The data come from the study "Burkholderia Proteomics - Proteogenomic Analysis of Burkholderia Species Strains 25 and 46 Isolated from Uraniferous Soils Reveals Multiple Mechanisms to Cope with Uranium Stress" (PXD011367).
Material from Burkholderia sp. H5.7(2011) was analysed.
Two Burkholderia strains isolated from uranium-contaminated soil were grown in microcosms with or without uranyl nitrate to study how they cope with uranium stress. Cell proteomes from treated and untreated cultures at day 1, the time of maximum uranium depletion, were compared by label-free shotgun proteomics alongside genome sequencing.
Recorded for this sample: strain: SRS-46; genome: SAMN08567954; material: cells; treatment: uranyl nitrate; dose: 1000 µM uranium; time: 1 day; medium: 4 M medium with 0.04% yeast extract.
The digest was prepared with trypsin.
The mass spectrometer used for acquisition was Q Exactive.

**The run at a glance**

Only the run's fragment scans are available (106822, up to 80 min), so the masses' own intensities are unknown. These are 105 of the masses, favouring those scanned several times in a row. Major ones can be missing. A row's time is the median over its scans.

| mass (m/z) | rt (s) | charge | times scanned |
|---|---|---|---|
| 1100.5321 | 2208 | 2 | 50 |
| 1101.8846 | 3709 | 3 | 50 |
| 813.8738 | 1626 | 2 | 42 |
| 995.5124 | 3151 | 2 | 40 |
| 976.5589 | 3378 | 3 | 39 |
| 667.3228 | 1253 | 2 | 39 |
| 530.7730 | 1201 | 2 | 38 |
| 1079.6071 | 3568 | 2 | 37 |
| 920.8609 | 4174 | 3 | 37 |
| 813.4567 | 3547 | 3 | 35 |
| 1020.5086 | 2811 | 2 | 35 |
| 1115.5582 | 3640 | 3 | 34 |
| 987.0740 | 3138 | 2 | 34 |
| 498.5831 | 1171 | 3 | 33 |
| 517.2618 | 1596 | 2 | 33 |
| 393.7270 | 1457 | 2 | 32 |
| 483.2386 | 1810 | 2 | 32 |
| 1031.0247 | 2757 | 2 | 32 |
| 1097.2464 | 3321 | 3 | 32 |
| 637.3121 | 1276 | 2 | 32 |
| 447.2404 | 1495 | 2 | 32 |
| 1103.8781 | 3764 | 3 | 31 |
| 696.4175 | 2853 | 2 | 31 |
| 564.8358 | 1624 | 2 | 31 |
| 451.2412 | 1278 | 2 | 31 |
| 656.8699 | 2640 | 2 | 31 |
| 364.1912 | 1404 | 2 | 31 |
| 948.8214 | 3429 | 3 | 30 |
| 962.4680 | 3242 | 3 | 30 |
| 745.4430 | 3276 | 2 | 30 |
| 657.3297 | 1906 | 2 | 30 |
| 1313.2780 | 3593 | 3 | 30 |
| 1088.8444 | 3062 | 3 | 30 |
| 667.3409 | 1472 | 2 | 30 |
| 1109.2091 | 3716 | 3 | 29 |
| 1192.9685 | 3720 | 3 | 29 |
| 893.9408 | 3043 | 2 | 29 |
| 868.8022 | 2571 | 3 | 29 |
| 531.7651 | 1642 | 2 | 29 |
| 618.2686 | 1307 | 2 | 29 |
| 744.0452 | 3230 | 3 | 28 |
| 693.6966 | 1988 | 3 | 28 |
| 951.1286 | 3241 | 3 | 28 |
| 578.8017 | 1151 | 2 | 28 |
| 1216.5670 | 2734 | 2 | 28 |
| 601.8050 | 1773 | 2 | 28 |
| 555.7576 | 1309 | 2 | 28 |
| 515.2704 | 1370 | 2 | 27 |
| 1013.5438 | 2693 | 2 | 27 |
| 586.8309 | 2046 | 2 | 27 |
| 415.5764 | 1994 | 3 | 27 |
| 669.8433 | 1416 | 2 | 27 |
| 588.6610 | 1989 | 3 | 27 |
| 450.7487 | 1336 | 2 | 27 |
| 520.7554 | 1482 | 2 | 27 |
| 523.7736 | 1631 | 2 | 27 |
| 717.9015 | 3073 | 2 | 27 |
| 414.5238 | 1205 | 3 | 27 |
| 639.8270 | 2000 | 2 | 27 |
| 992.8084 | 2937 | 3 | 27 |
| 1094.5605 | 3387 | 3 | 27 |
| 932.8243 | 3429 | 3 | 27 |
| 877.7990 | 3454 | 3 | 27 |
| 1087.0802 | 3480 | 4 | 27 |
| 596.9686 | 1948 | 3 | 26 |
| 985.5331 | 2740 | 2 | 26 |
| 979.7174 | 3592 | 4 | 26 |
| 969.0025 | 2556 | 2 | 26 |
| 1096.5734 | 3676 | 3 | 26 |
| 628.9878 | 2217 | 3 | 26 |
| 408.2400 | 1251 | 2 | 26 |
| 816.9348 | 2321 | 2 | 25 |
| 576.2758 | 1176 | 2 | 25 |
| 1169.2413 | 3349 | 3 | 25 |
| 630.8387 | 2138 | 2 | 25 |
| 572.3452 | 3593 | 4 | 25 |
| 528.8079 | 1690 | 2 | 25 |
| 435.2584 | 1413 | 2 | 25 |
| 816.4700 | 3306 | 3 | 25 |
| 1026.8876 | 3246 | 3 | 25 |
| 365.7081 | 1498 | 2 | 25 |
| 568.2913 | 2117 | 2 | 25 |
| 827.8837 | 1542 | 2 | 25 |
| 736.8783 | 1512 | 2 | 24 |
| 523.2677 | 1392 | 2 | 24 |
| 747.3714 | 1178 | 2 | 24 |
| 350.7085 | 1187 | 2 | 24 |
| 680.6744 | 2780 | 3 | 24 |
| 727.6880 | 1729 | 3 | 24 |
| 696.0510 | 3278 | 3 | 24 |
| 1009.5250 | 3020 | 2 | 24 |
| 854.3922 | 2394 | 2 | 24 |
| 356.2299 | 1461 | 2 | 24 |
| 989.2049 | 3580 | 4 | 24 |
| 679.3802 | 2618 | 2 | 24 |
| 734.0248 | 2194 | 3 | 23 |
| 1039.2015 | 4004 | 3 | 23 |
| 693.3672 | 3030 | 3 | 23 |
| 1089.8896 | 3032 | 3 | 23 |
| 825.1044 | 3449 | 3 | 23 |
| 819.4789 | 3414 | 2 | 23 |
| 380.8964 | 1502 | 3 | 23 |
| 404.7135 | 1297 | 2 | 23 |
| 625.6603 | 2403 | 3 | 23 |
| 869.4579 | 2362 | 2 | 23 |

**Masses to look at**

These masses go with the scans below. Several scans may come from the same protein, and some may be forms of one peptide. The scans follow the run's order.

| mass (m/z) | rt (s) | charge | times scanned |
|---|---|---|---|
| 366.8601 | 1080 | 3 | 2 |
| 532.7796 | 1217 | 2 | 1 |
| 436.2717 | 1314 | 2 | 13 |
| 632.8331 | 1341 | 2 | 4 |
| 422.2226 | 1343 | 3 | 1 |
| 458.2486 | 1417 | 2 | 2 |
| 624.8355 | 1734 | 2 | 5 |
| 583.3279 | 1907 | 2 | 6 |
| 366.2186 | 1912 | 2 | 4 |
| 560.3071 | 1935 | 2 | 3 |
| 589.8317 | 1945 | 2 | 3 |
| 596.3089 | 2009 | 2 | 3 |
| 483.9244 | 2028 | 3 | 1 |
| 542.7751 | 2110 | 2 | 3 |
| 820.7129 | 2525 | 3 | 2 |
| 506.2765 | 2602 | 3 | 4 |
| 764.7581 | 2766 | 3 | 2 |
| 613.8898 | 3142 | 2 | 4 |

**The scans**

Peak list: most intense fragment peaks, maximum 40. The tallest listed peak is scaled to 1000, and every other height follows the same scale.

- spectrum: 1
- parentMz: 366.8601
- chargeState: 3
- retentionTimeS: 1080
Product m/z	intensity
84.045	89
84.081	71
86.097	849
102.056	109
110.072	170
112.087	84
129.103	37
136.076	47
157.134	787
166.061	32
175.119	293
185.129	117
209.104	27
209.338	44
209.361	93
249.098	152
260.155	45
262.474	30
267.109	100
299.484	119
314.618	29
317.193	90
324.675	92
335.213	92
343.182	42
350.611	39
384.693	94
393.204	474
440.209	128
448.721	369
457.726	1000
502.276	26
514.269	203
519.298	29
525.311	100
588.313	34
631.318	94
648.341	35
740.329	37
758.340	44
Best candidate: AIEHESTRR (99%)
Peak identities: y7(2+) (457.726) | immonium L/I (86.097) | a2 (157.134) | y6(2+) (393.204) | y7-H2O(2+) (448.721) | y1 (175.119) | y8(2+) (514.269) | immonium H (110.072) | int. EH-H2O (249.098) | b2 (185.129) | immonium E (102.056) | int. EH (267.109) | y6-NH3(2+) (384.693) | y5-NH3 (631.318) | y5(2+) (324.675) | immonium E-H2O (84.045) | immonium R-NH3 (112.087) | y4(2+) (260.155) | y8(3+) (343.182) | y5 (648.341) | y6(3+) (262.474) | y4 (519.298) | y4-NH3 (502.276)

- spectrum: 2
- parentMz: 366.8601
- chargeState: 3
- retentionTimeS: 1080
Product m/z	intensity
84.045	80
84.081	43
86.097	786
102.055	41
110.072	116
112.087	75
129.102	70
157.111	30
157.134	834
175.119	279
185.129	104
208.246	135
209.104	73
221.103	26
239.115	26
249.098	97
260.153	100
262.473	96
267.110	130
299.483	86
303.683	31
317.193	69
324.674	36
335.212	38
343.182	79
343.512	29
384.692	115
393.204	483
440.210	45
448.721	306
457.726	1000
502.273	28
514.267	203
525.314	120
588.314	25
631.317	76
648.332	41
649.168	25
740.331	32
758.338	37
Same precursor as scan 1 and at about the same time. The peaks in common include scan 1's y1, y4(2+), y5(2+), y6(2+), y6(3+), y7(2+), y8(2+) and y8(3+).
Best candidate: AIEHESTRR (99%)
Peak identities: y7(2+) (457.726) | a2 (157.134) | immonium L/I (86.097) | y6(2+) (393.204) | y7-H2O(2+) (448.721) | y1 (175.119) | y8(2+) (514.267) | int. EH (267.110) | immonium H (110.072) | y6-NH3(2+) (384.692) | b2 (185.129) | y4(2+) (260.153) | int. EH-H2O (249.098) | y6(3+) (262.473) | immonium E-H2O (84.045) | y8(3+) (343.182) | y5-NH3 (631.317) | immonium R-NH3 (112.087) | immonium E (102.055) | y5(2+) (324.674) | y4-NH3 (502.273) | int. EH-CO (239.115)

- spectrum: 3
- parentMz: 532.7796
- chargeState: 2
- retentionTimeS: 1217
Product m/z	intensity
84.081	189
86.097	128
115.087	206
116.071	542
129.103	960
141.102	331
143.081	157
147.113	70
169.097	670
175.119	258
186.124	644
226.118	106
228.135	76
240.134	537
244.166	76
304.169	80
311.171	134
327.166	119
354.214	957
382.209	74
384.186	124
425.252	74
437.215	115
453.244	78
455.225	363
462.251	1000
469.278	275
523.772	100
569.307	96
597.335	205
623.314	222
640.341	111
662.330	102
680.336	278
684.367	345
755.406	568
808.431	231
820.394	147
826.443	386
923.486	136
Best candidate: no peptide assigned

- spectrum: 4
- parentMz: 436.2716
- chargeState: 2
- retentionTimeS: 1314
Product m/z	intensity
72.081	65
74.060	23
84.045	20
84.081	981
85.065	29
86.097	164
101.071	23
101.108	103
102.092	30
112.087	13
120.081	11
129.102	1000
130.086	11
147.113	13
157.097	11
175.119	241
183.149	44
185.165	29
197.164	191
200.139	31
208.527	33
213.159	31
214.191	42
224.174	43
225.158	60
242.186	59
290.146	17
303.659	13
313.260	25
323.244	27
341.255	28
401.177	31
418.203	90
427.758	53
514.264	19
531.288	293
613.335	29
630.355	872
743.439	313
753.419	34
Best candidate: KIVLQDR (99%)
Peak identities: immonium K-NH3 (84.081) | y5 (630.355) | y6 (743.439) | y4 (531.288) | y1 (175.119) | immonium L/I (86.097) | a1 (101.108) | y3 (418.203) | immonium V (72.081) | b2-NH3 (225.158) | b2 (242.186) | precursor-NH3(2+) (427.758) | b2-H2O (224.174) | a2 (214.191) | int. IV (213.159) | y3-NH3 (401.177) | int. IV-CO (185.165) | y5-NH3 (613.335) | b3 (341.255) | b3-H2O (323.244) | a3 (313.260) | immonium Q (101.071) | immonium Q-NH3 (84.045) | y4-NH3 (514.264) | y2 (290.146) | immonium R-NH3 (112.087)

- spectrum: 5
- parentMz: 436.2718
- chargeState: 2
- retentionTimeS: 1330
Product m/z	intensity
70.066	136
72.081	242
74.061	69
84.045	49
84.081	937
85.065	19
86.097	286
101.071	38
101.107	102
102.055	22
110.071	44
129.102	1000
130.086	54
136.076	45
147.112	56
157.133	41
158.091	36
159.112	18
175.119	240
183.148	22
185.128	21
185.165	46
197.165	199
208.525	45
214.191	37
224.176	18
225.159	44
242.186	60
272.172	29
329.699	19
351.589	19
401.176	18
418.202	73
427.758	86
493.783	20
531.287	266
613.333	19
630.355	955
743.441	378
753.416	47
The same precursor as scan 4 and at about the same time. The peaks in common include that scan's b2, y1, y3, y4, y5 and y6.
Best candidate: KIVLQDR (99%)
Peak identities: y5 (630.355) | immonium K-NH3 (84.081) | y6 (743.441) | immonium L/I (86.097) | y4 (531.287) | immonium V (72.081) | y1 (175.119) | a1 (101.107) | precursor-NH3(2+) (427.758) | y3 (418.202) | b2 (242.186) | immonium Q-NH3 (84.045) | b2-NH3 (225.159) | immonium Q (101.071) | a2 (214.191) | y1-NH3 (158.091) | y5-NH3 (613.333) | y3-NH3 (401.176) | b2-H2O (224.176)

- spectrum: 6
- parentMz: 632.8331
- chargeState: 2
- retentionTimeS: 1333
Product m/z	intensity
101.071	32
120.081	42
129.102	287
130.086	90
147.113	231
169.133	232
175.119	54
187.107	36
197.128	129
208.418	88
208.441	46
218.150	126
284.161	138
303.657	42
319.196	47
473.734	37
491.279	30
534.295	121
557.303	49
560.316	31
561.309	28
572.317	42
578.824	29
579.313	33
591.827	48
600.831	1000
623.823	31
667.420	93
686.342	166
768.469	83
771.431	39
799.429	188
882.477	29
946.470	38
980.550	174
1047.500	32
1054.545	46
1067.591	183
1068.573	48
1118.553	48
Best candidate: ATRVEEIM[Oxidation]TAK (99%)
Peak identities: precursor-CH4SO(2+) (600.831) | y1-H2O (129.102) | y1 (147.113) | b7 (799.429) | b6 (686.342) | y2 (218.150) | y1-NH3 (130.086) | b5 (557.303) | b10 (1118.553) | y3 (319.196) | b10-CH4SO (1054.545) | a7 (771.431) | b8 (946.470) | b8(2+) (473.734) | y5 (579.313) | b9 (1047.500) | precursor-H2O(2+) (623.823) | y5-H2O (561.309)

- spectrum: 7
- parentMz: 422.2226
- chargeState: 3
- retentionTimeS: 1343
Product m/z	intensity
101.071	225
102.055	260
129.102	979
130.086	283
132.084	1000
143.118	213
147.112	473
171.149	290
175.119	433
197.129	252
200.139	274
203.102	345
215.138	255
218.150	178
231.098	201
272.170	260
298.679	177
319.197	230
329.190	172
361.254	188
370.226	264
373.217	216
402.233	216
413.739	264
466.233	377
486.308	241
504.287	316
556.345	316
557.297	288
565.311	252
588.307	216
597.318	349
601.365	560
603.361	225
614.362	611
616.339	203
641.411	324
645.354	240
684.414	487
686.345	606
The same neutral mass as scan 6, in a different charge state and at about the same time. The peaks in common include scan 6's b5, b6, y1, y2 and y3.
Best candidate: ATRVEEIM[Oxidation]TAK (99%)
Peak identities: y1-H2O (129.102) | b6 (686.345) | y1 (147.112) | y4 (466.233) | y10(2+) (597.318) | b5 (557.297) | y1-NH3 (130.086) | y2-H2O (200.139) | immonium E (102.055) | y10-CH4SO(2+) (565.311) | y3 (319.197) | y4-CH4SO (402.233) | y10-H2O(2+) (588.307) | y2 (218.150) | b3 (329.190)

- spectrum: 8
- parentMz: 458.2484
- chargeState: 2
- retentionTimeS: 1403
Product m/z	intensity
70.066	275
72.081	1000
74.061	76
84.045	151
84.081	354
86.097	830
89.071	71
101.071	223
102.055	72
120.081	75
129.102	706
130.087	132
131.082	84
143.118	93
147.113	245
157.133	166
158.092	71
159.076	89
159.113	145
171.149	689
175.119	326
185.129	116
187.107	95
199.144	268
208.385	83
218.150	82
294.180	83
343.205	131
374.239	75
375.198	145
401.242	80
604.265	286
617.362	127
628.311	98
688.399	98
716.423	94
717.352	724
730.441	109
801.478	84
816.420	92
Best candidate: VVLNDAER (99%)
Peak identities: immonium V (72.081) | immonium L/I (86.097) | y6 (717.352) | a2 (171.149) | y1 (175.119) | y5 (604.265) | b2 (199.144) | immonium E-H2O (84.045) | y3 (375.198) | y7 (816.420) | immonium E (102.055) | y1-NH3 (158.092)
Another precursor seems to contribute: IAIKDAGVK (2+, m/z 457.79): y1 (147.113) | b2 (185.129) | y4 (374.239) | y6 (617.362) | y7 (730.441) | y8 (801.478)

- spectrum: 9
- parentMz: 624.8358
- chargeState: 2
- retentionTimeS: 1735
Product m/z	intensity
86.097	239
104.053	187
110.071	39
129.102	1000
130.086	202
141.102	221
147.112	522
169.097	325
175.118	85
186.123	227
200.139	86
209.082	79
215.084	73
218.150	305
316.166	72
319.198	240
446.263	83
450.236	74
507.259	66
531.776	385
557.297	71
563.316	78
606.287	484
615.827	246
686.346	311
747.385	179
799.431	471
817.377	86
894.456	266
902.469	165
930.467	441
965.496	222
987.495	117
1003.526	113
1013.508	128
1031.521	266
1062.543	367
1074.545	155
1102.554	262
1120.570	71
Compared with scan 7, the neutral mass is about 15.99 Da lighter. The peaks in common include scan 7's b5, b6, y1, y2 and y3. Shifted by that mass: that scan's y4 to 450.236.
Best candidate: ATRVEEIMTAK (99%)
Peak identities: y1-H2O (129.102) | y1 (147.112) | b7 (799.431) | b8 (930.467) | b6 (686.346) | y2 (218.150) | b9 (1031.521) | b10 (1102.554) | precursor-H2O(2+) (615.827) | y3 (319.198) | immonium L/I (86.097) | y1-NH3 (130.086) | immonium M (104.053) | y8-H2O (902.469) | b9-H2O (1013.508) | a9 (1003.526) | y2-H2O (200.139) | y5 (563.316) | y4 (450.236) | b5 (557.297) | b9-H2O(2+) (507.259)
Another precursor seems to contribute: GKPAFSVDEAVK (2+, m/z 624.34): b2 (186.123) | y4 (446.263) | y7 (747.385) | y8 (894.456) | y9 (965.496) | y10 (1062.543)

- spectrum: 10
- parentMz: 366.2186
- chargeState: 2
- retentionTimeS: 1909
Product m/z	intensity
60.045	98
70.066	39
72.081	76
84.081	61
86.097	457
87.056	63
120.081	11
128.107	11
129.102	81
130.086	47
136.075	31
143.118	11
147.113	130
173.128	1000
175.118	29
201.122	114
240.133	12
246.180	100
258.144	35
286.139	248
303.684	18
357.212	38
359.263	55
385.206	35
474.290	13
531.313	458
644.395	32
Best candidate: SLGDLVK (45%); or SIGDLVK (45%)
Leucine and isoleucine cannot be told apart here.
Peak identities, taking the likeliest candidate: a2 (173.128) | y5 (531.313) | immonium L/I (86.097) | int. LGD (286.139) | y1 (147.113) | b2 (201.122) | y2 (246.180) | a1 (60.045) | y1-H2O (129.102) | immonium V (72.081) | immonium K-NH3 (84.081) | y3 (359.263) | y1-NH3 (130.086) | precursor-H2O(2+) (357.212) | int. GDLV (385.206) | b3 (258.144) | y6 (644.395) | y4 (474.290) | b3-H2O (240.133)

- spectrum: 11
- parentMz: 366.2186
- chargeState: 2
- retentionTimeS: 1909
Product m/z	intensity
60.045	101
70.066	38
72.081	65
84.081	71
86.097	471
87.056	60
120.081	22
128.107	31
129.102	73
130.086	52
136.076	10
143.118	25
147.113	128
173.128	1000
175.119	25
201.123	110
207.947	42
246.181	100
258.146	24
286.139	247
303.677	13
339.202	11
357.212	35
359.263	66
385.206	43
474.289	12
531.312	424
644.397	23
Best candidate: SLGDLVK (45%); or SIGDLVK (45%)
Leucine and isoleucine cannot be told apart here.
Peak identities, taking the likeliest candidate: a2 (173.128) | immonium L/I (86.097) | y5 (531.312) | int. LGD (286.139) | y1 (147.113) | b2 (201.123) | a1 (60.045) | y2 (246.181) | y1-H2O (129.102) | immonium K-NH3 (84.081) | y3 (359.263) | immonium V (72.081) | y1-NH3 (130.086) | int. GDLV (385.206) | precursor-H2O(2+) (357.212) | b3 (258.146) | y6 (644.397) | y4 (474.289)

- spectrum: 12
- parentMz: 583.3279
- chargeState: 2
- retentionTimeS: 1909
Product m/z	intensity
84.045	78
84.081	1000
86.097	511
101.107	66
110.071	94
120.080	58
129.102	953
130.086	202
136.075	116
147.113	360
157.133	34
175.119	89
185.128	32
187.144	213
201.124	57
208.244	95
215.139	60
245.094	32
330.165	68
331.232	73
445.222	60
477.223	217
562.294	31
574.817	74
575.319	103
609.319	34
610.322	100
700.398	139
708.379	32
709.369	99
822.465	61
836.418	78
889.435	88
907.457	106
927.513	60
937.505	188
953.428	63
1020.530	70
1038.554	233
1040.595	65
Best candidate: KTDLVYDAIK (90%)
Peak identities: immonium K-NH3 (84.081) | y1-H2O (129.102) | immonium L/I (86.097) | y1 (147.113) | y1-NH3 (130.086) | immonium Y (136.075) | precursor-NH3(2+) 13C (575.319) | b8-NH3 (889.435) | precursor-NH3(2+) (574.817) | y3 (331.232) | y9-NH3 (1020.530) | int. TDL (330.165) | a1 (101.107) | b8-NH3(2+) (445.222) | y5 (609.319) | y6 (708.379)

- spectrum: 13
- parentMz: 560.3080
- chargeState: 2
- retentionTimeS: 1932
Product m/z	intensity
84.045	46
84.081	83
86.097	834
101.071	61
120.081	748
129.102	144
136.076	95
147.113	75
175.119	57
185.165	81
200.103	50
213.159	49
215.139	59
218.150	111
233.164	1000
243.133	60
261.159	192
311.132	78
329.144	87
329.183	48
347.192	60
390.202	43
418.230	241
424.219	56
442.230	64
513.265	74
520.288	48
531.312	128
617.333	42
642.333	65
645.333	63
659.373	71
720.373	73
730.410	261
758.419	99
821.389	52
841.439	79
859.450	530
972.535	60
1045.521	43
Best candidate: no reliable match

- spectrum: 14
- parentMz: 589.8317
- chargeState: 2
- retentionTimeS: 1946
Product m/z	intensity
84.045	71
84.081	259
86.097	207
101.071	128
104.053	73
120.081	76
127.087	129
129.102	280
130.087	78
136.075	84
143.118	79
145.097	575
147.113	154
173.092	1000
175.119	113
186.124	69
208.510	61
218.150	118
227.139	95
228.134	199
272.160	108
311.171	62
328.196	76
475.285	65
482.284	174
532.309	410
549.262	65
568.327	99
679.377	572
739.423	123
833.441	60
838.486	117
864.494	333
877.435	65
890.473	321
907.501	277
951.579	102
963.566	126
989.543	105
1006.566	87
Best candidate: no peptide assigned

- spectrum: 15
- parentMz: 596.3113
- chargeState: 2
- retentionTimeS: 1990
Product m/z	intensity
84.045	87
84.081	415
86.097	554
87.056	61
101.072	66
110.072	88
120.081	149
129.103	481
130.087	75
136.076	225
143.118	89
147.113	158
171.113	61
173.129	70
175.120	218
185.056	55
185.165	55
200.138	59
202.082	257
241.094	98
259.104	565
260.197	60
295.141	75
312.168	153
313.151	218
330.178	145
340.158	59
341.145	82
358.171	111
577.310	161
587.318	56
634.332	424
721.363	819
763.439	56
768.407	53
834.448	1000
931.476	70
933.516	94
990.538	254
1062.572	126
Best candidate: SNGVLSGPSFAR (99%)
Peak identities: y8 (834.448) | y7 (721.363) | b3 (259.104) | immonium L/I (86.097) | y6 (634.332) | b2 (202.082) | y10 (990.538) | y1 (175.120) | y5 (577.310) | immonium F (120.081) | a4 (330.178) | b4 (358.171) | b3-H2O (241.094) | y9 (933.516) | b4-NH3 (341.145) | immonium N (87.056) | b4-H2O (340.158) | b2-NH3 (185.056)

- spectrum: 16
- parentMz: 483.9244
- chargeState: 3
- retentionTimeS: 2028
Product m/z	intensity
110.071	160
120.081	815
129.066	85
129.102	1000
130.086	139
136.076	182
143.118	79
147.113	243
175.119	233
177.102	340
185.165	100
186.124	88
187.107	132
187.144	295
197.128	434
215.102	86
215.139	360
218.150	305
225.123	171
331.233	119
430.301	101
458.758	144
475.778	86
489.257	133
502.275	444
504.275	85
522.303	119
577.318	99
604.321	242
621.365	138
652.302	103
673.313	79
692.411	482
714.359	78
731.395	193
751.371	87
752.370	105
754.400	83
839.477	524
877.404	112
Best candidate: ELGFSGKDADVIAK (99%)
Peak identities: y1-H2O (129.102) | immonium F (120.081) | y10(2+) (502.275) | a2 (215.139) | y2 (218.150) | y1 (147.113) | y12(2+) (604.321) | y7 (731.395) | b2-H2O (225.123) | y9(2+) (458.758) | y1-NH3 (130.086) | y3 (331.233) | y4 (430.301) | y7-NH3 (714.359)

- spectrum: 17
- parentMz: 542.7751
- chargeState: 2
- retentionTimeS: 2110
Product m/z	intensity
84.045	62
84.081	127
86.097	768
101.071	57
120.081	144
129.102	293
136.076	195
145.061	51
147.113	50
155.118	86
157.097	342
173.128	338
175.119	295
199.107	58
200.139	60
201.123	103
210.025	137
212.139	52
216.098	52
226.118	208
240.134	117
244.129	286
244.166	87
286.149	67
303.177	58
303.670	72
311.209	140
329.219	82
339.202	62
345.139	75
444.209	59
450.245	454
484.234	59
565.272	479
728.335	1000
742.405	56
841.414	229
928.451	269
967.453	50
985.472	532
Best candidate: VGSLYDFQR (99%)
Peak identities: y5 (728.335) | immonium L/I (86.097) | y8 (985.472) | y4 (565.272) | y3 (450.245) | b2 (157.097) | int. SL-CO (173.128) | y1 (175.119) | a2 (129.102) | b3 (244.129) | y7 (928.451) | y6 (841.414) | b3-H2O (226.118) | immonium Y (136.076) | immonium F (120.081) | int. SL (201.123) | y2-NH3 (286.149) | immonium Q-NH3 (84.045) | b4-H2O (339.202) | y8-H2O(2+) (484.234) | y2 (303.177) | immonium Q (101.071) | int. GS (145.061) | y8-H2O (967.453)

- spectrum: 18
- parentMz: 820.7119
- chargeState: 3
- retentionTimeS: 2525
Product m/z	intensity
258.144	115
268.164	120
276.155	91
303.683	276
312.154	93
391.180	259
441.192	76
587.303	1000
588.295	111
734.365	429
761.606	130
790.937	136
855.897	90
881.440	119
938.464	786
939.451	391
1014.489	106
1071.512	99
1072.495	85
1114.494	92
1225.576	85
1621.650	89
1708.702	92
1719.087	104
Best candidate: unidentified

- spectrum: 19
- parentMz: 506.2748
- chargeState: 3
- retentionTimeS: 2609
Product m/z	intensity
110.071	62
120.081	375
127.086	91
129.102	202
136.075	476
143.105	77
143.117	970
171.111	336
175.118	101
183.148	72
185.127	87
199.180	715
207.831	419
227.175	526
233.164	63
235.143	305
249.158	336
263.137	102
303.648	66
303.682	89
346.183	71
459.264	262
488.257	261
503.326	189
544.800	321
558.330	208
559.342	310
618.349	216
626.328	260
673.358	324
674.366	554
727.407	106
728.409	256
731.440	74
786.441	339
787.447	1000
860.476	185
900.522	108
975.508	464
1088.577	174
Best candidate: no confident match

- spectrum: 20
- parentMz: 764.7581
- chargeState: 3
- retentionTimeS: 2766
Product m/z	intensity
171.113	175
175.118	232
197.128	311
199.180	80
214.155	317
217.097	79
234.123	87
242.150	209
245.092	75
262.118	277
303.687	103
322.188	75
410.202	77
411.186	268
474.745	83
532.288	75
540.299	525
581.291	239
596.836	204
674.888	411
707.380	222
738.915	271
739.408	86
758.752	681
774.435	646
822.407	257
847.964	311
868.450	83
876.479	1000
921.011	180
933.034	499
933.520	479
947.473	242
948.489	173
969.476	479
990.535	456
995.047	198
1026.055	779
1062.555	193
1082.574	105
Best candidate: QLADLGFAQGVLPPQERPSLR (99%)
Peak identities: y16(2+) (876.479) | y19(2+) (1026.055) | precursor-H2O(3+) (758.752) | y14(2+) (774.435) | y9(2+) (540.299) | y18(2+) (990.535) | y12(2+) (674.888) | a2 (214.155) | y15(2+) (847.964) | y13(2+) (738.915) | b4-NH3 (411.186) | b6-NH3 (581.291) | y1 (175.118) | b2 (242.150) | y10(2+) (596.836) | int. LG (171.113) | b4-H2O (410.202)

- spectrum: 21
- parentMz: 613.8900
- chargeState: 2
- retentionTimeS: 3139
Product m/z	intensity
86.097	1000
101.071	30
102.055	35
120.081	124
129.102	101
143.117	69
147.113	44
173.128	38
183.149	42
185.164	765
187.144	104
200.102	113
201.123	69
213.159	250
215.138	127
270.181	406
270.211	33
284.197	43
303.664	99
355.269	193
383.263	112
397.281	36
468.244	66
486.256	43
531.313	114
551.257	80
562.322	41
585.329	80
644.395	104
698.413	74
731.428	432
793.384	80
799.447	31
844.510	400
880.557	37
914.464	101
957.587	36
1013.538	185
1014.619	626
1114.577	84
Best candidate: LVGLISIGDLVK (99%)
Peak identities: immonium L/I (86.097) | a2 (185.164) | y10 (1014.619) | y7 (731.428) | b3 (270.181) | y8 (844.510) | b2 (213.159) | a4 (355.269) | y5 (531.313) | b4 (383.263) | y6 (644.395) | y1-H2O (129.102) | int. IS (201.123) | y1 (147.113) | int. GLI (284.197) | int. IS-CO (173.128) | y9 (957.587)

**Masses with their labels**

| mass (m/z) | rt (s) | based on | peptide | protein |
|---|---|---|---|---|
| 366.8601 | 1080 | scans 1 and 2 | AIEHESTRR | astB |
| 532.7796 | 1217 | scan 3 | unknown | - |
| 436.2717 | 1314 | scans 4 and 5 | KIVLQDR | a variant or close relative of Inosine-5-monophosphate dehydrogenase (A0A1B4Q1N1) |
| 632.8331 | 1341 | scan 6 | ATRVEEIM[Oxidation]TAK | Inosine-5-monophosphate dehydrogenase (A0A1B4Q1N1) |
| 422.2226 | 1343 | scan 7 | ATRVEEIM[Oxidation]TAK | Inosine-5-monophosphate dehydrogenase (A0A1B4Q1N1) |
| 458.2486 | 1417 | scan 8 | VVLNDAER | astB |
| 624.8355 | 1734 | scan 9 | ATRVEEIMTAK | Inosine-5-monophosphate dehydrogenase (A0A1B4Q1N1) |
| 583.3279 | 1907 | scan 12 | KTDLVYDAIK | Inosine-5-monophosphate dehydrogenase (A0A1B4Q1N1) |
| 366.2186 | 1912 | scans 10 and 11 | SLGDLVK (I or L uncertain) | Inosine-5-monophosphate dehydrogenase (A0A1B4Q1N1) |
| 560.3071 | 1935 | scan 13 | unknown | - |
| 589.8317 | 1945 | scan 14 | unknown | - |
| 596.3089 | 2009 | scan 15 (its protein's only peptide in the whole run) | SNGVLSGPSFAR | gpsA (rests on one peptide) |
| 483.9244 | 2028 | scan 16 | ELGFSGKDADVIAK | astB |
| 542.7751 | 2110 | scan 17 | VGSLYDFQR | astB |
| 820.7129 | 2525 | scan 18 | unknown | - |
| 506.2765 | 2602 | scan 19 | unknown | - |
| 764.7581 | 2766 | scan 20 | QLADLGFAQGVLPPQERPSLR | astB |
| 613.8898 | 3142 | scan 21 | LVGLISIGDLVK | Inosine-5-monophosphate dehydrogenase (A0A1B4Q1N1) |

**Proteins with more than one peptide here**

- Scans 1, 2, 8, 16, 17 and 20: 5 peptides of N-succinylarginine dihydrolase (astB, A0AB73G461, Burkholderia ubonensis). These scans cover residues 51-71, 75-88, 139-147, 375-382 and 438-446 of its 446 residues.
- Scans 4, 5, 6, 7, 9, 10, 11, 12 and 21: 5 peptides of Inosine-5-monophosphate dehydrogenase (WT26_30320, A0A1B4Q1N1, Burkholderia cepacia) or of its close relatives.